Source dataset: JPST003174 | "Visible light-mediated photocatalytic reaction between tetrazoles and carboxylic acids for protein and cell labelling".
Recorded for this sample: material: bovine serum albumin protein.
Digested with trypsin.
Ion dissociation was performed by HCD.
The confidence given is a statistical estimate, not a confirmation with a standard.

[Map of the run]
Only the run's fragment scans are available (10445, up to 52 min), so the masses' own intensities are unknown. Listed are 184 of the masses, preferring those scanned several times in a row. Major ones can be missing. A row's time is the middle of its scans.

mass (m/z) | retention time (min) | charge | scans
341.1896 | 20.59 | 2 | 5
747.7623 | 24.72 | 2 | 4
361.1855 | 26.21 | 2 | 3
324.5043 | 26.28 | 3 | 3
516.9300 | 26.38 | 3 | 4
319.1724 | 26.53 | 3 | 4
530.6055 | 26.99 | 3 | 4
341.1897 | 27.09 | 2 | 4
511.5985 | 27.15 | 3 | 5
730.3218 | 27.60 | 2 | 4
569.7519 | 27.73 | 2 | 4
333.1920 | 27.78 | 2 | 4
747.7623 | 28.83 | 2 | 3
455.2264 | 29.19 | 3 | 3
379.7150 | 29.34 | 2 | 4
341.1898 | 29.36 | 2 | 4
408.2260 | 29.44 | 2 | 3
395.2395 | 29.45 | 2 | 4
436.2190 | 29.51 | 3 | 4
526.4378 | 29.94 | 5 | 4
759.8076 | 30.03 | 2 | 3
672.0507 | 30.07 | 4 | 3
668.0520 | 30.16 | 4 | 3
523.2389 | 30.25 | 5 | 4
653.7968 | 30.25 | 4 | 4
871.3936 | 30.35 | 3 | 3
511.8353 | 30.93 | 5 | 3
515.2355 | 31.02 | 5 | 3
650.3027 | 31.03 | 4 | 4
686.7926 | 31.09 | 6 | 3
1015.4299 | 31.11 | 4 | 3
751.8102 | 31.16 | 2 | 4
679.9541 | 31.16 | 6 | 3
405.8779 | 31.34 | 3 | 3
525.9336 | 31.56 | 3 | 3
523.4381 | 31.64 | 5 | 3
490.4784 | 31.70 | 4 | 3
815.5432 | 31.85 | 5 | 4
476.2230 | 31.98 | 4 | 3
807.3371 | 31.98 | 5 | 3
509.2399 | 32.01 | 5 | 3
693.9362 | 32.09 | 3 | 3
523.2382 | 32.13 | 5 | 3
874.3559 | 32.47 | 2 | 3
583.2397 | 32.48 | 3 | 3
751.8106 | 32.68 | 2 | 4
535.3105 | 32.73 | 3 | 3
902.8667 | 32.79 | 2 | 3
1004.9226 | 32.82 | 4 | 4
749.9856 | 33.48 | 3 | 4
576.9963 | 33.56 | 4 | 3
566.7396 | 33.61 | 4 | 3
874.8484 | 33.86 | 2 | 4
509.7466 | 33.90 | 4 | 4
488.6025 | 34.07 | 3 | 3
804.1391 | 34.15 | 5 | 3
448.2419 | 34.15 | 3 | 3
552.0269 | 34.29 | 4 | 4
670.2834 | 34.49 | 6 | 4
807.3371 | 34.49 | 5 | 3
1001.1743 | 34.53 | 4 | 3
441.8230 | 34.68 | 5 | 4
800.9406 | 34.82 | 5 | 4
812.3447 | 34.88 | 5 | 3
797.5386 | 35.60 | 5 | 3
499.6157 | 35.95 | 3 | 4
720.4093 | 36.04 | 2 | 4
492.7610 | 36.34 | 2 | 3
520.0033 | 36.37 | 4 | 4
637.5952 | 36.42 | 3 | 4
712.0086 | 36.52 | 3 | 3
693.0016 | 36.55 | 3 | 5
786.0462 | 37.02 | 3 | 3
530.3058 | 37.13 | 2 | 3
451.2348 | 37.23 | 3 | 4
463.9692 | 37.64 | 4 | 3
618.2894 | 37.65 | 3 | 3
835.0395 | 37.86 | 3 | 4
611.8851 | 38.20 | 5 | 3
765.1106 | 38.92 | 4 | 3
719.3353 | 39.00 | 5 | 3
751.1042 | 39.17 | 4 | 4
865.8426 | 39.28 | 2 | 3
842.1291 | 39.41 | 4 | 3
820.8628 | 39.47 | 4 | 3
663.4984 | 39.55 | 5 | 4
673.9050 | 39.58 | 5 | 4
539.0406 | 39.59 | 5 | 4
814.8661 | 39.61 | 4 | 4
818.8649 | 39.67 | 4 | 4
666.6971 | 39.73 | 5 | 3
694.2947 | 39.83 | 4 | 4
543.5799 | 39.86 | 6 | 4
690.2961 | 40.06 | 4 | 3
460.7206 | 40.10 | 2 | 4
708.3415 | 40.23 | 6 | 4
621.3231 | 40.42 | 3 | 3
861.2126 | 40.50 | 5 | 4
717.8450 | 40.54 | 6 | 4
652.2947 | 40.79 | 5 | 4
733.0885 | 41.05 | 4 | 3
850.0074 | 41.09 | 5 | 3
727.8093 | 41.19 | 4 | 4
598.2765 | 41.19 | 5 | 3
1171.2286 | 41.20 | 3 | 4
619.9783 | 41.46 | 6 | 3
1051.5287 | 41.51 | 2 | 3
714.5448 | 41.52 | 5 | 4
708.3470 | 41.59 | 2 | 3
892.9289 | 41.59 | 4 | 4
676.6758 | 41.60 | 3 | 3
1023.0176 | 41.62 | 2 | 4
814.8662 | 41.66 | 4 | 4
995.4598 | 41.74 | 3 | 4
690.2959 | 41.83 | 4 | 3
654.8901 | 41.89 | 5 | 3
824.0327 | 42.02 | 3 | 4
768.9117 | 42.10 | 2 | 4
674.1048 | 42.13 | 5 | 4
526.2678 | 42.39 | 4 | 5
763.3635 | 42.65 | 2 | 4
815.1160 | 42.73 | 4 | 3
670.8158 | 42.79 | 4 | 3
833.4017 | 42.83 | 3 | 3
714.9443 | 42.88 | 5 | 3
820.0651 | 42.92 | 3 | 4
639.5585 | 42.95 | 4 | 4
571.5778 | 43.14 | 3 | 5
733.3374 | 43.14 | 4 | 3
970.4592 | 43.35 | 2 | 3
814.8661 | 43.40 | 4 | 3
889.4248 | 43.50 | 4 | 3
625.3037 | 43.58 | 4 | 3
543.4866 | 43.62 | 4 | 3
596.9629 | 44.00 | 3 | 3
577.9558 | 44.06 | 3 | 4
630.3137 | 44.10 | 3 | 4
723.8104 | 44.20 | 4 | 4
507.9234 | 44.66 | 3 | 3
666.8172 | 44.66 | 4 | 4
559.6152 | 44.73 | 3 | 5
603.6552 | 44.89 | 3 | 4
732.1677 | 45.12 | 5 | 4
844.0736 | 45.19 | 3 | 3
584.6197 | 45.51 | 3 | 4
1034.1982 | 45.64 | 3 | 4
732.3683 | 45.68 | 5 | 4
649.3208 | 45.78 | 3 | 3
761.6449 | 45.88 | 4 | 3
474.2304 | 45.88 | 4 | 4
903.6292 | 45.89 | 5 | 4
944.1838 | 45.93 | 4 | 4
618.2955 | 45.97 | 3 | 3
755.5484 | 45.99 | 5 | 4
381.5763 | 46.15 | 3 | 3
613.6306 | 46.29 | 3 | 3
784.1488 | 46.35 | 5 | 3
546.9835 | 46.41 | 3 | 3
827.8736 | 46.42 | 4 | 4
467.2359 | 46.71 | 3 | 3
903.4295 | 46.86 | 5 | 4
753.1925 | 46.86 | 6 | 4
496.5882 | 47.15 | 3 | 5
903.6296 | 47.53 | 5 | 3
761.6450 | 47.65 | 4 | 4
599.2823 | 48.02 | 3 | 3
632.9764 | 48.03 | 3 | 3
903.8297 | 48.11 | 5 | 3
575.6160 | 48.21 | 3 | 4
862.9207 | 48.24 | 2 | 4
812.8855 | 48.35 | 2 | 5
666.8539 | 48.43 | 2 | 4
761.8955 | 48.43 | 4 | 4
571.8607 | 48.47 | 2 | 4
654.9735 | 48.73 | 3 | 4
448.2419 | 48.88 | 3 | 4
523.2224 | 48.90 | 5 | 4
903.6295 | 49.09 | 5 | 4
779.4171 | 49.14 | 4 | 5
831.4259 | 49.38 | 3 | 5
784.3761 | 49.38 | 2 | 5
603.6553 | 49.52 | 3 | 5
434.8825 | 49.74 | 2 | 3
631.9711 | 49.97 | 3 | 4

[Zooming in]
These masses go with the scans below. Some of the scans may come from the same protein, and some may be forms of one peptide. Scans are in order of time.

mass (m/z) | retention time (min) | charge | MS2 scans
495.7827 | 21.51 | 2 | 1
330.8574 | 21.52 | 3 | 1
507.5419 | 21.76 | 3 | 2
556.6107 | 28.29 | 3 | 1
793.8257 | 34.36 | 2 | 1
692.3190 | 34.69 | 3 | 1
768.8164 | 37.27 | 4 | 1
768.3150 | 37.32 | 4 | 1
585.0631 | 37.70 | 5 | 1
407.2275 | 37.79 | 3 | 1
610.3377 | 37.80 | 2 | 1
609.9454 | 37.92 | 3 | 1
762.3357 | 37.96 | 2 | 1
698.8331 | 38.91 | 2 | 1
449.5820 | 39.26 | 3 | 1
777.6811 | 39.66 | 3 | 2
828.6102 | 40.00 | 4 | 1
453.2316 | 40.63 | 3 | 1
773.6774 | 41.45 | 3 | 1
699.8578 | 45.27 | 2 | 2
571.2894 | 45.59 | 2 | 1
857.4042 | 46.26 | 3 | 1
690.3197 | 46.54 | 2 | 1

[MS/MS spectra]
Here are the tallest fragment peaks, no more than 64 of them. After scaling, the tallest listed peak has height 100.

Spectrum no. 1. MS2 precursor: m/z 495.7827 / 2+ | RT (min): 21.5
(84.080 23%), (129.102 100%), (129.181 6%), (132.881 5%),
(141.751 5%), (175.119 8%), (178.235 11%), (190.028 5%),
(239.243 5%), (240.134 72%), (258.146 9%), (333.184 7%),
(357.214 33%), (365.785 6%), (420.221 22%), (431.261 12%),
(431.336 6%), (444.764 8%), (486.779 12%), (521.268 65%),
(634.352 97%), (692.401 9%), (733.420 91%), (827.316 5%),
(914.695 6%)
Interpreted peaks:
- K-NH3 immonium, 84.080
- y1, 175.119
- b2-H2O, 240.134
- b2, 258.146
- y3, 333.184
- b3, 357.214
- y4, 420.221
- y8^2, 431.261
- precursor-H2O^2, 486.779
- y5, 521.268
- y6, 634.352
- y7, 733.420
First choice: EKVLTSSAR (firm)

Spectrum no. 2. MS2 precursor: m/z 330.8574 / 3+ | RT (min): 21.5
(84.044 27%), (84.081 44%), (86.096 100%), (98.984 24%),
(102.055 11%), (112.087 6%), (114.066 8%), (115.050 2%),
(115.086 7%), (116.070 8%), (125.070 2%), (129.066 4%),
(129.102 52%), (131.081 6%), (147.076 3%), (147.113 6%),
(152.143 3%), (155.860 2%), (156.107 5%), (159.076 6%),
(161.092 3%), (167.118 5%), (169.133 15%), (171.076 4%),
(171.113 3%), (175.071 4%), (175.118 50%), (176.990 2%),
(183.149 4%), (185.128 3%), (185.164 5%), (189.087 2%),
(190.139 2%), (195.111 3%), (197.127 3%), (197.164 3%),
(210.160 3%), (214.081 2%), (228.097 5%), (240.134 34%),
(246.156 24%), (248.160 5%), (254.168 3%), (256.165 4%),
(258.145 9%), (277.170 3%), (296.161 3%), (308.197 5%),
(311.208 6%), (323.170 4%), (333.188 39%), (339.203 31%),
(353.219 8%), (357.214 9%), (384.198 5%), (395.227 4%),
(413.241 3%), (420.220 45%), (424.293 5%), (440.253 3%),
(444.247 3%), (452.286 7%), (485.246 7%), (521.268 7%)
The same neutral mass as scan 1, in a different charge state and at about the same time. Recurring here: that scan's b2, b3, y1, y3, y4 and y5.
Interpreted peaks:
- E-H2O immonium, 84.044
- K-NH3 immonium, 84.081
- L/I immonium, 86.096
- a1, 102.055
- R-NH3 immonium, 112.087
- int(SA-CO), 131.081
- int(SS-CO), 147.076
- int(SA), 159.076
- int(TS-CO), 161.092
- int(TS-H2O), 171.076
- int(SS), 175.071
- y1, 175.118
- int(TS), 189.087
- b2-H2O, 240.134
- y2, 246.156
- b2, 258.145
- b5-H2O^2, 277.170
- y3, 333.188
- b3-H2O, 339.203
- b3, 357.214
- y4, 420.220
- b4-H2O, 452.286
- y5, 521.268
First choice: EKVLTSSAR (firm)

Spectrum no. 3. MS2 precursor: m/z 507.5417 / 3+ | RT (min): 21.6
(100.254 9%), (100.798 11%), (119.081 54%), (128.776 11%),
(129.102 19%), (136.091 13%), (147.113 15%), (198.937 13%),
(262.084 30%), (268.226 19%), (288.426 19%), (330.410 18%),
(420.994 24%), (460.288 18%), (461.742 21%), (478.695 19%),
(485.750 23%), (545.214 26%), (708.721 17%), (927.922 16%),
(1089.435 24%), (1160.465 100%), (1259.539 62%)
Interpreted peaks:
- y1-H2O, 129.102
- y1, 147.113
- b2, 262.084
- y8-H2O^2, 478.695
- y9^2, 545.214
- y9, 1089.435
- y10, 1160.465
- y11, 1259.539
First choice: TC[Carbamidomethyl]VADESH[Carbamidomethyl]AGC[Carbamidomethyl]EK (speculative) or TC[Carbamidomethyl]VADE[Carbamidomethyl]SHAGC[Carbamidomethyl]EK (speculative) or TC[Carbamidomethyl]VADESHAGC[Carbamidomethyl]E[Carbamidomethyl]K (speculative) or TC[Carbamidomethyl]VAD[Carbamidomethyl]ESHAGC[Carbamidomethyl]EK (speculative)
Same sequence; the site is what is uncertain.

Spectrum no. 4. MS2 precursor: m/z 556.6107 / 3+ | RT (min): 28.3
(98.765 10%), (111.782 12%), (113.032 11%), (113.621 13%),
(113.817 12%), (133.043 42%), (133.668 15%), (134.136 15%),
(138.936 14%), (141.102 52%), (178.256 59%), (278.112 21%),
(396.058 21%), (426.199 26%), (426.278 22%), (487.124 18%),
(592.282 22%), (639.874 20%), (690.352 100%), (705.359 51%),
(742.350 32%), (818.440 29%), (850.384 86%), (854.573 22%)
Interpreted peaks:
- C(cam) immonium, 133.043
- y6, 690.352
- b5, 705.359
- b6, 818.440
- y7, 850.384
First choice: K[Carbamidomethyl]NYELLC[Carbamidomethyl]GDNTRK (speculative) or [Carbamidomethyl]-KNYELLC[Carbamidomethyl]GDNTRK (speculative)
Same sequence; the site is what is uncertain.

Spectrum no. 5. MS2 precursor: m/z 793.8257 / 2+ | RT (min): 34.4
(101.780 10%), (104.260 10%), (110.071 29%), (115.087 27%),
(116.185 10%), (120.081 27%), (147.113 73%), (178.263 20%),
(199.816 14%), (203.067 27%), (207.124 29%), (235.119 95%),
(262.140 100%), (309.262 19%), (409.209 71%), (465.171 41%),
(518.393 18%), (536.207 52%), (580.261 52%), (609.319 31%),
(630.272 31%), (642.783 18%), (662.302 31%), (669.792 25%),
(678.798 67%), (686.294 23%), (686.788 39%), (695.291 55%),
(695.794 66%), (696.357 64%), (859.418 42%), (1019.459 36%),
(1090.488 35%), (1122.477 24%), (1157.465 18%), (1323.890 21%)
Interpreted peaks:
- H immonium, 110.071
- F immonium, 120.081
- y1, 147.113
- a2, 203.067
- y2, 262.140
- y3, 409.209
- y5, 609.319
- y11-H2O^2, 669.792
- y11^2, 678.798
- y6, 696.357
- y7, 859.418
- y8, 1019.459
- y9, 1090.488
First choice: DDQ[Deamidated]HAC[Carbamidomethyl]YSTVFDK (good)

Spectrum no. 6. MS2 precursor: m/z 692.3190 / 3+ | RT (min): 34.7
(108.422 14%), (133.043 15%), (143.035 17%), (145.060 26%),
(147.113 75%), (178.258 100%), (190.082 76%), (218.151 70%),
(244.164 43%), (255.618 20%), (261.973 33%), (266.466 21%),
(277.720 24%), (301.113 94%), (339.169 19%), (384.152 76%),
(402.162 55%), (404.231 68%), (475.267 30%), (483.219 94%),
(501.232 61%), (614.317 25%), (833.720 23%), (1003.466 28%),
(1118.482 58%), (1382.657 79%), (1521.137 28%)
Interpreted peaks:
- a1, 145.060
- y1, 147.113
- y2, 218.151
- b2, 301.113
- b3-H2O, 384.152
- b3, 402.162
- y3, 404.231
- y4, 475.267
- b4-H2O, 483.219
- b4, 501.232
- b5, 614.317
- y9, 1003.466
- y10, 1118.482
First choice: [Carbamidomethyl]-DQTVIQNTDGNNNEAWAK (fair)

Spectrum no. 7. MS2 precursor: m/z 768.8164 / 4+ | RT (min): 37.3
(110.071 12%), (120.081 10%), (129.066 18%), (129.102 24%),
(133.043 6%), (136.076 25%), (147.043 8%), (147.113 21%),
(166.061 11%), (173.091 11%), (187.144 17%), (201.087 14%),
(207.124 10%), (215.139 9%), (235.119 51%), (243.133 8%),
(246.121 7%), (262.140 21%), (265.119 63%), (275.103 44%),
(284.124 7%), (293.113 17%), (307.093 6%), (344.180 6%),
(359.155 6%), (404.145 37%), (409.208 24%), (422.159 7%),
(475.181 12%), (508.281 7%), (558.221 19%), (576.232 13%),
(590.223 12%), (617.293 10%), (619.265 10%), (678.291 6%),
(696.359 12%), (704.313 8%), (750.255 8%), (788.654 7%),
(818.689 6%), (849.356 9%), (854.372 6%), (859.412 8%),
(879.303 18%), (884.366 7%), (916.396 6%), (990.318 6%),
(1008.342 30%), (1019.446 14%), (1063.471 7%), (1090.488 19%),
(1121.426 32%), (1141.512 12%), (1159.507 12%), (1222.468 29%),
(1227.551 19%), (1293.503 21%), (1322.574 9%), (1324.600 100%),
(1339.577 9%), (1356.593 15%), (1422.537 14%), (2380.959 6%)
Interpreted peaks:
- H immonium, 110.071
- F immonium, 120.081
- y1-H2O, 129.102
- C(cam) immonium, 133.043
- Y immonium, 136.076
- y1, 147.113
- int(AT), 173.091
- int(TL-CO), 187.144
- int(EA), 201.087
- int(TL), 215.139
- int(LE), 243.133
- y2, 262.140
- a2, 265.119
- b2-H2O, 275.103
- b2, 293.113
- int(TLE), 344.180
- int(KDD), 359.155
- b3-H2O, 404.145
- y3, 409.208
- b3, 422.159
- b4-H2O, 475.181
- y4, 508.281
- b5-H2O, 576.232
- y6, 696.359
- y19^3, 788.654
- y14-NH3^2, 849.356
- y7, 859.412
- y8, 1019.446
- y9, 1090.488
- b20-H2O^2, 1222.468
- y10, 1227.551
- y11-NH3, 1339.577
- y11, 1356.593
First choice: EYEATLEEC[Carbamidomethyl]C[Carbamidomethyl]AKDDQ[Deamidated]HAC[Carbamidomethyl]YSTVFDK at M+2 (good)

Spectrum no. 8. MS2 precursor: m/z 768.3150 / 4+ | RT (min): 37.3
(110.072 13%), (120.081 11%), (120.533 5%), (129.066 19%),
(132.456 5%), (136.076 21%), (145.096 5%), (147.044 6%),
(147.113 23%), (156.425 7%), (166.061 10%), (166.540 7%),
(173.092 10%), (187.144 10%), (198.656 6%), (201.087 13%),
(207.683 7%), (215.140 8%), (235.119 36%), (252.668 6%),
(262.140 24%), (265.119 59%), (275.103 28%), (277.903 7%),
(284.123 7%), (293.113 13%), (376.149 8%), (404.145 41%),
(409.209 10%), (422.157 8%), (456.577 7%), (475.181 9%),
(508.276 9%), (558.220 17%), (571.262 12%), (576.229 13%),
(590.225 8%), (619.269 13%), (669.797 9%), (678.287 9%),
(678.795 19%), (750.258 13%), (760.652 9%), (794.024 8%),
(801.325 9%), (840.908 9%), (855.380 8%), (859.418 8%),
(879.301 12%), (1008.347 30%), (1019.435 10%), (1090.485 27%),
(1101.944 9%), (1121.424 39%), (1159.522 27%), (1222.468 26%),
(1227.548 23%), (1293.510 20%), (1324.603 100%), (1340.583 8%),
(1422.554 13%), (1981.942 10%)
Relative to scan 5, the neutral mass is about 1483.59 Da heavier. Recurring here: scan 5's y1, y2, y3, y7, y9 and y11^2.
Interpreted peaks:
- H immonium, 110.072
- F immonium, 120.081
- Y immonium, 136.076
- int(AT-CO), 145.096
- y1, 147.113
- int(AT), 173.092
- int(TL-CO), 187.144
- int(EA), 201.087
- int(TL), 215.140
- y2, 262.140
- a2, 265.119
- b2-H2O, 275.103
- b2, 293.113
- b3-H2O, 404.145
- y3, 409.209
- b3, 422.157
- b4-H2O, 475.181
- y4, 508.276
- b5-H2O, 576.229
- y11-H2O^2, 669.797
- y11^2, 678.795
- y7, 859.418
- y9, 1090.485
- b20-H2O^2, 1222.468
- y10, 1227.548
First choice: EYEATLEEC[Carbamidomethyl]C[Carbamidomethyl]AKDDQ[Deamidated]HAC[Carbamidomethyl]YSTVFDK (good)

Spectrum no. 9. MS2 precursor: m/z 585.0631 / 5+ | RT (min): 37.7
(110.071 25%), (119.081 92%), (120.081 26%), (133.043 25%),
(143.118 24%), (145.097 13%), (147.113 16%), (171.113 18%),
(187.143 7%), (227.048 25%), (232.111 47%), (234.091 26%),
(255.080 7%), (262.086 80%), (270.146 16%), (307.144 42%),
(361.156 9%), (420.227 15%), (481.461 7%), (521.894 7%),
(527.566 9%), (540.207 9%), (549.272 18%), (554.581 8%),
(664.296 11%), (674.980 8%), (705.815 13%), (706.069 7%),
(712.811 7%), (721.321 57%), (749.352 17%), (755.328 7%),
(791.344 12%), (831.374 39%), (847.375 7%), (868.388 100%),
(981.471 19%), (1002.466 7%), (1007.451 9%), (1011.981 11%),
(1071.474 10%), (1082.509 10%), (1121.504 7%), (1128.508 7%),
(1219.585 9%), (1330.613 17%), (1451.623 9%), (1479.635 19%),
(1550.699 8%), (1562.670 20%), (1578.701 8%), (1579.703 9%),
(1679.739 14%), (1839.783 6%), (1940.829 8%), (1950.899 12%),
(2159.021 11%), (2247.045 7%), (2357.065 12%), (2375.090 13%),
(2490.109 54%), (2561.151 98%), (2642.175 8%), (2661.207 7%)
Interpreted peaks:
- H immonium, 110.071
- F immonium, 120.081
- C(cam) immonium, 133.043
- int(VA-CO), 143.118
- y1, 147.113
- int(VA), 171.113
- a2, 234.091
- b2, 262.086
- y2, 307.144
- b3, 361.156
- y3, 420.227
- y4, 549.272
- y5, 664.296
- y6, 721.321
- y19^3, 749.352
- y7, 868.388
- y8, 981.471
- y17-H2O^2, 1002.466
- y9, 1082.509
- y10, 1219.585
- y23^2, 1330.613
- b16, 1839.783
- b17, 1940.829
- y16, 1950.899
- y18, 2159.021
- y20-H2O, 2357.065
- y20, 2375.090
- y21, 2490.109
- y22, 2561.151
First choice: TC[Carbamidomethyl]VADESHAGC[Carbamidomethyl]EK[Carbamidomethyl]SLHTLFGDELC[Carbamidomethyl]K (speculative) or TC[Carbamidomethyl]VADESH[Carbamidomethyl]AGC[Carbamidomethyl]EKSLHTLFGDELC[Carbamidomethyl]K (speculative) or TC[Carbamidomethyl]VADESHAGC[Carbamidomethyl]E[Carbamidomethyl]KSLHTLFGDELC[Carbamidomethyl]K (speculative) or TC[Carbamidomethyl]VADE[Carbamidomethyl]SHAGC[Carbamidomethyl]EKSLHTLFGDELC[Carbamidomethyl]K (speculative)
Same sequence; the site is what is uncertain.

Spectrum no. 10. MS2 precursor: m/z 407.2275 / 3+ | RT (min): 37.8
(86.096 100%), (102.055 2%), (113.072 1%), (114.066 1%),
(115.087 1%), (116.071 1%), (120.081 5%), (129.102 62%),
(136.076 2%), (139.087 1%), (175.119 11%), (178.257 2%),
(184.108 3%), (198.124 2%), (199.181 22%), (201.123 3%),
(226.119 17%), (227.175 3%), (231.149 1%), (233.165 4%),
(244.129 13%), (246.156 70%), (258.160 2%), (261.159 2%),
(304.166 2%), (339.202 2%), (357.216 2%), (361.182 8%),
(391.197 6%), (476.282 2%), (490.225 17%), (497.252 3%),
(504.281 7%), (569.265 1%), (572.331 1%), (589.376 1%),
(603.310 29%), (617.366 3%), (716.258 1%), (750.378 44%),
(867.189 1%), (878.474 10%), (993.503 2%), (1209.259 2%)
Interpreted peaks:
- L/I immonium, 86.096
- E immonium, 102.055
- F immonium, 120.081
- y1, 175.119
- a2, 199.181
- b2, 227.175
- int(FI-CO), 233.165
- int(DK), 244.129
- y2, 246.156
- int(FI), 261.159
- b6-NH3^2, 357.216
- y3, 361.182
- int(DKF), 391.197
- y4, 490.225
- y8^2, 497.252
- int(LDKF), 504.281
- y5, 603.310
- b5, 617.366
- y6, 750.378
- y7, 878.474
- y8, 993.503
First choice: LLDKFIEDAR (firm)

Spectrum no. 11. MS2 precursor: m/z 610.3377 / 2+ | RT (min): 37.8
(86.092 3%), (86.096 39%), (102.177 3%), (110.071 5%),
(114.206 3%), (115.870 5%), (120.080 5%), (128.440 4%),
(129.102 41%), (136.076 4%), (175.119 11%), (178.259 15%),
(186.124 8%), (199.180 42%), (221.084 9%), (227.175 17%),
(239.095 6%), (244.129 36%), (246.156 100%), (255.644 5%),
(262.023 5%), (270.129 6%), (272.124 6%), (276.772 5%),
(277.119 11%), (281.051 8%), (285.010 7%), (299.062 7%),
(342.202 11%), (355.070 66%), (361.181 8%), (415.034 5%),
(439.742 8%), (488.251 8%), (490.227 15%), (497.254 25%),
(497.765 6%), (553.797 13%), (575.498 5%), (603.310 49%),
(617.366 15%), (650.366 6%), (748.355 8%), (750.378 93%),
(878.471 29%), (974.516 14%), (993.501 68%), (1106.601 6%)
The same neutral mass as scan 10, at another charge and at about the same time. Shared peaks include that scan's y2, y3, y4, y5, y6, y7, y8 and y8^2.
Interpreted peaks:
- L/I immonium, 86.096
- F immonium, 120.080
- y1, 175.119
- a2, 199.180
- b2, 227.175
- int(DK), 244.129
- y2, 246.156
- b3, 342.202
- y3, 361.181
- y7^2, 439.742
- y8-H2O^2, 488.251
- y4, 490.227
- y8^2, 497.254
- y9^2, 553.797
- y5, 603.310
- b5, 617.366
- y6, 750.378
- y7, 878.471
- b8, 974.516
- y8, 993.501
First choice: LLDKFIEDAR (firm)

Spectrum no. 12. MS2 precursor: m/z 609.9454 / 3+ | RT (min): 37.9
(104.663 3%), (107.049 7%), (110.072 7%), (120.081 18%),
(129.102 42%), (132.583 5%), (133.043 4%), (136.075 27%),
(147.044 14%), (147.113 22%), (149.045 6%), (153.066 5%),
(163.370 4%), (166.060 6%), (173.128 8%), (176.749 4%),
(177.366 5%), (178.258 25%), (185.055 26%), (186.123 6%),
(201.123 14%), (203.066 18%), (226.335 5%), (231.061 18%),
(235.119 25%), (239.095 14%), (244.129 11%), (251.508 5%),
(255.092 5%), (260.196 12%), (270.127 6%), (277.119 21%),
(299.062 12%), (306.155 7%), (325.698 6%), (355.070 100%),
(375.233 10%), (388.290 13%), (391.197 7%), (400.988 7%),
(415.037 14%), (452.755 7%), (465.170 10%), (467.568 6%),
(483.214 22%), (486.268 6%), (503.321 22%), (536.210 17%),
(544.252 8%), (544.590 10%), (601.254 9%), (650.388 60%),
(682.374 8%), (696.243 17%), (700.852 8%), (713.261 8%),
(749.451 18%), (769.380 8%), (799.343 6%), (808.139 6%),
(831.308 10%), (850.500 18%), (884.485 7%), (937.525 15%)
Relative to scan 5, this peptide measures about 241.18 Da heavier. Shared peaks include that scan's y1. Moved by the same mass: scan 5's y2 to 503.321 (y4 here), y3 to 650.388 (y5 here), y5 to 850.500 (y7 here), y6 to 937.525 (y8 here).
Interpreted peaks:
- H immonium, 110.072
- F immonium, 120.081
- y1-H2O, 129.102
- C(cam) immonium, 133.043
- Y immonium, 136.075
- y1, 147.113
- a2, 203.066
- b2, 231.061
- y2, 260.196
- y5^2, 325.698
- y6^2, 375.233
- y3, 388.290
- int(FDK), 391.197
- y4, 503.321
- y5, 650.388
- y6, 749.451
- y7, 850.500
- y8, 937.525
First choice: DDQ[Deamidated]HAC[Carbamidomethyl]YSTVFDKLK (good)

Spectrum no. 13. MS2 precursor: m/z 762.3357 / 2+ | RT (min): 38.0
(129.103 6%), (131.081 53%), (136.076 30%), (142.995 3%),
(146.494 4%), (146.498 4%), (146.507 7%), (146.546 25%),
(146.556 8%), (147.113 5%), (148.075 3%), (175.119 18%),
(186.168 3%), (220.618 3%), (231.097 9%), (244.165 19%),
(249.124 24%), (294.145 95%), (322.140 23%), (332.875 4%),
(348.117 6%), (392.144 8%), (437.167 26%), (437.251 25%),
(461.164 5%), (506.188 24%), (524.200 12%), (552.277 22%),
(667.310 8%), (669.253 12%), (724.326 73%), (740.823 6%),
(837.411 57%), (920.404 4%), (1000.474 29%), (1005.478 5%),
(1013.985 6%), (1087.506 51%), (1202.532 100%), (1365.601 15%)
Interpreted peaks:
- a1, 131.081
- Y immonium, 136.076
- y1, 175.119
- a2, 294.145
- b2, 322.140
- b3, 437.167
- y3, 437.251
- b4-H2O, 506.188
- b4, 524.200
- y4, 552.277
- y5, 667.310
- b5-H2O, 669.253
- y6, 724.326
- y7, 837.411
- y8, 1000.474
- y9, 1087.506
- y10, 1202.532
- y11, 1365.601
First choice: [Carbamidomethyl]-TYDSYLGDDYVR (good)

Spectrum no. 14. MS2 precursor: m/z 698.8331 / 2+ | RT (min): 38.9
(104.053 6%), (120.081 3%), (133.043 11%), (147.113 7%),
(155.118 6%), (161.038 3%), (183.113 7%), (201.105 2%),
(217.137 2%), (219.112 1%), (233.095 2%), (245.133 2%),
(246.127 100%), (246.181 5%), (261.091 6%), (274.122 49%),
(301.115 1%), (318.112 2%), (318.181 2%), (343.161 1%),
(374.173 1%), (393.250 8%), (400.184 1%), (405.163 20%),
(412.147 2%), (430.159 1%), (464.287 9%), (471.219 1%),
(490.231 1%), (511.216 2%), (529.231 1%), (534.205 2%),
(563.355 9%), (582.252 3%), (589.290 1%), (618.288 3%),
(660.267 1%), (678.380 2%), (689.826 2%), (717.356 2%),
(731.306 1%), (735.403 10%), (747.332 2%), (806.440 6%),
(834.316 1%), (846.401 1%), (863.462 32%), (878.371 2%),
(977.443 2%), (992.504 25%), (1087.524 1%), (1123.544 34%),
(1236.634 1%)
Interpreted peaks:
- M immonium, 104.053
- F immonium, 120.081
- a1, 133.043
- y1, 147.113
- int(LM-CO), 217.137
- int(AF), 219.112
- int(ME-CO), 233.095
- int(LM), 245.133
- a2, 246.127
- y2, 246.181
- int(ME), 261.091
- b2, 274.122
- int(GAGD), 301.115
- int(MEG), 318.112
- int(VAF), 318.181
- int(AGDV), 343.161
- int(LME), 374.173
- y3, 393.250
- b3, 405.163
- y4, 464.287
- b4, 534.205
- y5, 563.355
- y6, 678.380
- precursor-H2O^2, 689.826
- y7, 735.403
- y8, 806.440
- b8, 834.316
- y9, 863.462
- y10, 992.504
- y11, 1123.544
- y12, 1236.634
First choice: C[Carbamidomethyl]LMEGAGDVAFVK (firm)

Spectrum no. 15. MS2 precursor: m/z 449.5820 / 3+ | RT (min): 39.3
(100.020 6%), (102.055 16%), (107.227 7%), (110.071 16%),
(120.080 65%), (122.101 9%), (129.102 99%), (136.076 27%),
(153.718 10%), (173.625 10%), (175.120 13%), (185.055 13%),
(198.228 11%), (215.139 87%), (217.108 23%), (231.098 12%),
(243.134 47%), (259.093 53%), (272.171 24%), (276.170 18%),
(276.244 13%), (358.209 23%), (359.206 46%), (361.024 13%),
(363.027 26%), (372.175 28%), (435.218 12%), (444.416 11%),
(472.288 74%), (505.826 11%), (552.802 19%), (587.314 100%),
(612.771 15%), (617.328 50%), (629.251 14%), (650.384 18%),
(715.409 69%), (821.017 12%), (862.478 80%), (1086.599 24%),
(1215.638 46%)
Interpreted peaks:
- E immonium, 102.055
- F immonium, 120.080
- y1, 175.120
- a2, 215.139
- int(EE-CO), 231.098
- b2, 243.134
- int(EE), 259.093
- y2, 272.171
- int(FK), 276.170
- y6^2, 358.209
- y3, 359.206
- b3, 372.175
- y4, 472.288
- y9^2, 552.802
- y5, 587.314
- y10^2, 617.328
- y6, 715.409
- y7, 862.478
- y9-H2O, 1086.599
- y10-H2O, 1215.638
First choice: IEELFKDLSPR (firm)

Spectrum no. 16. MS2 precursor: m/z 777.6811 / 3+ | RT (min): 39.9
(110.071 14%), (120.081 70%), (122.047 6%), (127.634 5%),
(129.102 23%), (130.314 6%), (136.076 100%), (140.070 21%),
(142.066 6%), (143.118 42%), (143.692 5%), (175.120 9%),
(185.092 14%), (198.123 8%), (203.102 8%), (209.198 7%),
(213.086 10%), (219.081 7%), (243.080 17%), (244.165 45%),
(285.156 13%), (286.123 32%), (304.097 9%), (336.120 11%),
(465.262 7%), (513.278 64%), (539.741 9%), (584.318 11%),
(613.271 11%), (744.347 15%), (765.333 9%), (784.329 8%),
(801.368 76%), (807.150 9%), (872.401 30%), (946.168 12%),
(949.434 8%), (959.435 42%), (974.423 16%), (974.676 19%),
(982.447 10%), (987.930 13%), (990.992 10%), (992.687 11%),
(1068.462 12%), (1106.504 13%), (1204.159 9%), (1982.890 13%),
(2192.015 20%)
Interpreted peaks:
- F immonium, 120.081
- a1, 143.118
- y1, 175.120
- int(SP), 185.092
- b2, 285.156
- y5, 513.278
- b8^2, 539.741
- y6, 584.318
- b9^2, 613.271
- y7, 744.347
- y8-NH3, 784.329
- y8, 801.368
- y9, 872.401
- b7, 949.434
- y10, 959.435
- y11, 1106.504
First choice: [Carbamidomethyl]-INNC[Carbamidomethyl]KFDEFFSAGC[Carbamidomethyl]APGSPR (fair)

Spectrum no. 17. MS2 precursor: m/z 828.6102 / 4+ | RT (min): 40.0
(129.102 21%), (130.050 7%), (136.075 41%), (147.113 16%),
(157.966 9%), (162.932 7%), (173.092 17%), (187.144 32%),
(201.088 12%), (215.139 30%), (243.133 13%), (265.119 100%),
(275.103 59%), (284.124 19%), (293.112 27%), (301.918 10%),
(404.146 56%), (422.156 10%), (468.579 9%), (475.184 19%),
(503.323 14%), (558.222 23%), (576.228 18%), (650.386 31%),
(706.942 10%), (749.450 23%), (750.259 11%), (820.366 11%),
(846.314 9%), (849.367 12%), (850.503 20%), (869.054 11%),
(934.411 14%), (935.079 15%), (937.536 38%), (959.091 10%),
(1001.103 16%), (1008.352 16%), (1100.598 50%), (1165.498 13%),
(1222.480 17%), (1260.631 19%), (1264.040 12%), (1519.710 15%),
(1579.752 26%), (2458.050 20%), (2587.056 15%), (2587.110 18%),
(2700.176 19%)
Compared with scan 8, this peptide measures about 241.18 Da heavier. The peaks in common include scan 8's b2, b3 and y1. Shifted by that mass: that scan's y2 to 503.323 (y4 here), y3 to 650.386 (y5 here), y4 to 749.450 (y6 here), y7 to 1100.598 (y9 here).
Interpreted peaks:
- y1-H2O, 129.102
- Y immonium, 136.075
- y1, 147.113
- int(AT), 173.092
- int(TL-CO), 187.144
- int(EA), 201.088
- int(TL), 215.139
- int(LE), 243.133
- a2, 265.119
- b2-H2O, 275.103
- b2, 293.112
- b3-H2O, 404.146
- b3, 422.156
- b4-H2O, 475.184
- y4, 503.323
- b5-H2O, 576.228
- y5, 650.386
- y6, 749.450
- y7, 850.503
- y8, 937.536
- y9, 1100.598
- y19-NH3^2, 1165.498
- y10, 1260.631
- y13-H2O, 1579.752
- y20-H2O, 2458.050
- y21-H2O, 2587.110
- y22-H2O, 2700.176
First choice: EYEATLEEC[Carbamidomethyl]C[Carbamidomethyl]AKDDQ[Deamidated]HAC[Carbamidomethyl]YSTVFDKLK (good) or EYEATLEEC[Carbamidomethyl]C[Carbamidomethyl]AKDDQHAC[Carbamidomethyl]YSTVFDKLK at M+1 (speculative)
Deamidation and a 13C precursor both add about 1 Da.

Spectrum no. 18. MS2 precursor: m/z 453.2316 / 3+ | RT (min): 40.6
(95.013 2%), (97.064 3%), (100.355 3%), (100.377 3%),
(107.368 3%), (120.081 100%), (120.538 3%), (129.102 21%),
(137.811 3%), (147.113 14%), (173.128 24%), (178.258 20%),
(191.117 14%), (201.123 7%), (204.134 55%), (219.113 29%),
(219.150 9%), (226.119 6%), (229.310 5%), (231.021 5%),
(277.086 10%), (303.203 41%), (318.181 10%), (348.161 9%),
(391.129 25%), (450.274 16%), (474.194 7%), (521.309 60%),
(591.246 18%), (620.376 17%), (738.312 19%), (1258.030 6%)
Interpreted peaks:
- F immonium, 120.081
- y1-H2O, 129.102
- y1, 147.113
- a2, 173.128
- int(AF-CO), 191.117
- b2, 201.123
- y2, 204.134
- int(AF), 219.113
- int(M[Oxidation]E), 277.086
- y3, 303.203
- int(FVA), 318.181
- b3, 348.161
- int(M[Oxidation]EN), 391.129
- y4, 450.274
- y5, 521.309
- b5, 591.246
- y6, 620.376
- b6, 738.312
First choice: TVM[Oxidation]ENFVAFVGK (firm)

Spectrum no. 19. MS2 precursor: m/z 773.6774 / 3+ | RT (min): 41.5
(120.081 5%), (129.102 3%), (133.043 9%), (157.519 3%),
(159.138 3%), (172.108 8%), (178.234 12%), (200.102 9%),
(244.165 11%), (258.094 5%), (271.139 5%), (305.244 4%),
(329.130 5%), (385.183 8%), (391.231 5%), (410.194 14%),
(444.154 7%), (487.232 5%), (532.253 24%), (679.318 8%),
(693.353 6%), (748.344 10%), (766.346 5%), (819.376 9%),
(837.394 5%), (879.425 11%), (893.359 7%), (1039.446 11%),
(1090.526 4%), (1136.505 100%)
Interpreted peaks:
- F immonium, 120.081
- y1-H2O, 129.102
- C(cam) immonium, 133.043
- a2, 172.108
- b2, 200.102
- y2, 244.165
- b3, 271.139
- int(PC[Carbamidomethyl]A), 329.130
- b4, 385.183
- y3, 391.231
- int(PC[Carbamidomethyl]AD), 444.154
- b5, 532.253
- b6, 679.318
- y6, 693.353
- b7-H2O, 748.344
- b7, 766.346
- b8-H2O, 819.376
- b8, 837.394
- y8, 879.425
- y9, 1039.446
- y10, 1136.505
First choice: [Carbamidomethyl]-AAANFFSASC[Carbamidomethyl]VPC[Carbamidomethyl]ADQSSFPK (fair)

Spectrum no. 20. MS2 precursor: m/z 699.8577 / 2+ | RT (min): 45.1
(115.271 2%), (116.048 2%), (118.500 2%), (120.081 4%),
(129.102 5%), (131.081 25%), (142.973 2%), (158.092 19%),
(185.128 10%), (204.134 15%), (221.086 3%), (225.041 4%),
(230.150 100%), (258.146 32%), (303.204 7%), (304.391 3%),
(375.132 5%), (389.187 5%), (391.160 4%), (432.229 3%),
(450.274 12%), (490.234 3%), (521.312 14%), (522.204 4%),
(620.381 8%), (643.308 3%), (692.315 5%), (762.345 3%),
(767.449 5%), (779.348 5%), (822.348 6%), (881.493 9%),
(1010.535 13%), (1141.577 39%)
Compared with scan 18, this peptide measures about 41.03 Da heavier. Shared peaks include that scan's y2, y3, y4, y5 and y6. Moved by the same mass: that scan's b3 to 389.187, b6 to 779.348.
Interpreted peaks:
- F immonium, 120.081
- y1-H2O, 129.102
- a1, 131.081
- y2, 204.134
- a2, 230.150
- b2, 258.146
- y3, 303.204
- int(MEN), 375.132
- b3, 389.187
- int(NFVA), 432.229
- y4, 450.274
- int(ENFV), 490.234
- y5, 521.312
- int(MENF), 522.204
- y6, 620.381
- y7, 767.449
- b6, 779.348
- y8, 881.493
- y9, 1010.535
- y10, 1141.577
First choice: [Carbamidomethyl]-TVMENFVAFVGK (tentative)

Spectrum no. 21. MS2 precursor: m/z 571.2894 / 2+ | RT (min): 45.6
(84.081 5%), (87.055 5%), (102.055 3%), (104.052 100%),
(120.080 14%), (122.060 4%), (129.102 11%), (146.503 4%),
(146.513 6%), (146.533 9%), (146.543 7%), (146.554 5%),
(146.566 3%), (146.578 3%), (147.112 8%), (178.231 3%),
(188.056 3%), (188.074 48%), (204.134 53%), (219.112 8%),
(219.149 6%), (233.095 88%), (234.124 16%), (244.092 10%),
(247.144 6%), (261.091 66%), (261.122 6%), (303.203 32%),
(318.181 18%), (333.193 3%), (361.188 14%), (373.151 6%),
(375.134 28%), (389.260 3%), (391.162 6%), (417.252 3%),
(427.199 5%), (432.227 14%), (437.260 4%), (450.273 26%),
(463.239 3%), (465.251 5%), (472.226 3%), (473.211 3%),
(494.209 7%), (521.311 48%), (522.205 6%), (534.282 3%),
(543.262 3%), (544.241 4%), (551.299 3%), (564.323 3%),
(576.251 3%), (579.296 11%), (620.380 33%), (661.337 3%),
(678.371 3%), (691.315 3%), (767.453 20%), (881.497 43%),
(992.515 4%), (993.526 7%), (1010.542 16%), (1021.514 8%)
Compared with scan 18, this peptide measures about 216.11 Da lighter. Recurring here: scan 18's y1, y2, y3, y4, y5 and y6. Shifted by that mass: that scan's b5 to 375.134 (b3 here), b6 to 522.205 (b4 here).
Interpreted peaks:
- K-NH3 immonium, 84.081
- N immonium, 87.055
- E immonium, 102.055
- M immonium, 104.052
- F immonium, 120.080
- y1-H2O, 129.102
- y1, 147.112
- y2, 204.134
- int(AF), 219.112
- int(FV-CO), 219.149
- a2, 233.095
- int(EN), 244.092
- int(FV), 247.144
- b2, 261.091
- y3, 303.203
- int(FVA), 318.181
- int(NFV), 361.188
- int(ENF-H2O), 373.151
- b3, 375.134
- int(ENF), 391.162
- int(VAFV), 417.252
- int(NFVA), 432.227
- y4, 450.273
- int(FVAF), 465.251
- a4, 494.209
- y5, 521.311
- b4, 522.205
- y6, 620.380
- y7, 767.453
- y8, 881.497
- y9-H2O, 992.515
- y9, 1010.542
First choice: MENFVAFVGK (firm)

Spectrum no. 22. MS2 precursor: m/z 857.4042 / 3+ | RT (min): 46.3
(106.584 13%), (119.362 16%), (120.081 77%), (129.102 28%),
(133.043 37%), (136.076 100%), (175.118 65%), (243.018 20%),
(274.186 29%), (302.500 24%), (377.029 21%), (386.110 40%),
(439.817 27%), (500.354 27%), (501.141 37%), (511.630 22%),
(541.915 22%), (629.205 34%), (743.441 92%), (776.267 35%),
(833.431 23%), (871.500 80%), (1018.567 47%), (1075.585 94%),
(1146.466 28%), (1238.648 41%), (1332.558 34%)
Interpreted peaks:
- F immonium, 120.081
- C(cam) immonium, 133.043
- Y immonium, 136.076
- y1, 175.118
- y2, 274.186
- b3, 386.110
- y4, 500.354
- b4, 501.141
- b5, 629.205
- y6, 743.441
- b6, 776.267
- y7, 871.500
- y8, 1018.567
- y9, 1075.585
- y10, 1238.648
- b11, 1332.558
First choice: [Gln->pyro-Glu]-QNC[Carbamidomethyl]DQFEKLGEYGFQNELIVR (firm)

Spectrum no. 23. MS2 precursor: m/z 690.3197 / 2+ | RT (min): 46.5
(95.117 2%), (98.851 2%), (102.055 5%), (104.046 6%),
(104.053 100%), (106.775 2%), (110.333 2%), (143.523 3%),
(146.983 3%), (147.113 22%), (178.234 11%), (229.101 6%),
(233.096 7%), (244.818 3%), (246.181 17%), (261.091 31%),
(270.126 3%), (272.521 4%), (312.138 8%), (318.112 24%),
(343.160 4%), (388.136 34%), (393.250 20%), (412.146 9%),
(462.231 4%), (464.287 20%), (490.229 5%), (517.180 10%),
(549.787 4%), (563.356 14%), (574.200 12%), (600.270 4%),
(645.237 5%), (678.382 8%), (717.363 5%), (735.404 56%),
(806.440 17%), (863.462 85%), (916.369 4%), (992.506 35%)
Against scan 14, the neutral mass is about 17.03 Da lighter. Recurring here: that scan's y3, y4, y5, y6, y7, y8, y9 and y10. Moved by the same mass: scan 14's b3 to 388.136, b4 to 517.180.
Interpreted peaks:
- E immonium, 102.055
- M immonium, 104.053
- y1, 147.113
- a2, 229.101
- int(ME-CO), 233.096
- y2, 246.181
- int(ME), 261.091
- int(MEG), 318.112
- int(AGDV), 343.160
- b3, 388.136
- y3, 393.250
- y4, 464.287
- b4, 517.180
- y5, 563.356
- b5, 574.200
- b6, 645.237
- y6, 678.382
- y7, 735.404
- y8, 806.440
- y9, 863.462
- y10, 992.506
First choice: C[Pyro-carbamidomethyl]LMEGAGDVAFVK (fair)

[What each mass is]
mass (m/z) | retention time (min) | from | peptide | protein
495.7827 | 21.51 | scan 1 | EKVLTSSAR | a variant or close relative of ALB
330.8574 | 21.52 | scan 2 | EKVLTSSAR | a variant or close relative of ALB
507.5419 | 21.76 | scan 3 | TC[Carbamidomethyl]VADESH[Carbamidomethyl]AGC[Carbamidomethyl]EK (only a guess) | ALB, if the peptide is right
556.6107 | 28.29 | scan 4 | K[Carbamidomethyl]NYELLC[Carbamidomethyl]GDNTRK (only a guess) | TF, if the peptide is right
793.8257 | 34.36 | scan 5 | DDQ[Deamidated]HAC[Carbamidomethyl]YSTVFDK | a variant or close relative of ALB
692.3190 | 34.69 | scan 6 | [Carbamidomethyl]-DQTVIQNTDGNNNEAWAK (uncertain) | TF, if the peptide is right
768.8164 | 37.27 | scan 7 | EYEATLEEC[Carbamidomethyl]C[Carbamidomethyl]AKDDQ[Deamidated]HAC[Carbamidomethyl]YSTVFDK at M+2 | a variant or close relative of ALB
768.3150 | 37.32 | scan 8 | EYEATLEEC[Carbamidomethyl]C[Carbamidomethyl]AKDDQ[Deamidated]HAC[Carbamidomethyl]YSTVFDK | a variant or close relative of ALB
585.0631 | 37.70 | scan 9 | TC[Carbamidomethyl]VADESHAGC[Carbamidomethyl]EK[Carbamidomethyl]SLHTLFGDELC[Carbamidomethyl]K (only a guess) | ALB, if the peptide is right
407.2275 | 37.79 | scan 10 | LLDKFIEDAR | SERPINA3-3 (or a close relative)
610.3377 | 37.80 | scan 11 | LLDKFIEDAR | SERPINA3-3 (or a close relative)
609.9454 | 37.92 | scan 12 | DDQ[Deamidated]HAC[Carbamidomethyl]YSTVFDKLK | a variant or close relative of ALB
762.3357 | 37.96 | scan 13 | [Carbamidomethyl]-TYDSYLGDDYVR | TF
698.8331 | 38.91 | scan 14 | C[Carbamidomethyl]LMEGAGDVAFVK | TF
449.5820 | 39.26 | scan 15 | IEELFKDLSPR | SERPINA3-3 (or a close relative)
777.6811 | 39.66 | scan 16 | [Carbamidomethyl]-INNC[Carbamidomethyl]KFDEFFSAGC[Carbamidomethyl]APGSPR (uncertain) | TF, if the peptide is right
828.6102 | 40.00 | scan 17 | EYEATLEEC[Carbamidomethyl]C[Carbamidomethyl]AKDDQ[Deamidated]HAC[Carbamidomethyl]YSTVFDKLK | a variant or close relative of ALB
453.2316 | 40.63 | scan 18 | TVM[Oxidation]ENFVAFVGK | a variant or close relative of ALB
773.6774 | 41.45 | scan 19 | [Carbamidomethyl]-AAANFFSASC[Carbamidomethyl]VPC[Carbamidomethyl]ADQSSFPK (uncertain) | TF, if the peptide is right
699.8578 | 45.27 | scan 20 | [Carbamidomethyl]-TVMENFVAFVGK (uncertain) | a variant or close relative of ALB, if the peptide is right
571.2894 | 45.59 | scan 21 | MENFVAFVGK | a variant or close relative of ALB
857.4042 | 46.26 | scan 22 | [Gln->pyro-Glu]-QNC[Carbamidomethyl]DQFEKLGEYGFQNELIVR | a variant or close relative of ALB
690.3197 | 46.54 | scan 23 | C[Pyro-carbamidomethyl]LMEGAGDVAFVK (uncertain) | TF, if the peptide is right

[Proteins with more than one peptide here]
- Scans 1, 2, 5, 7, 8, 12, 17, 18, 21 and 22: 8 peptides of Albumin (ALB, P02769) or of its close relatives. Scans 3, 9 and 20 may belong here too.
- Scans 10, 11 and 15: 2 peptides of Serpin A3-3 (SERPINA3-3, Q3ZEJ6). These scans cover residues 143-152 and 186-196 of its 411 residues. Each could also come from a close relative.
- Scans 13 and 14: 2 peptides of Serotransferrin (TF, Q29443). These scans cover residues 217-229 and 671-682 of its 704 residues. Scans 4, 6, 16, 19 and 23 may belong here too.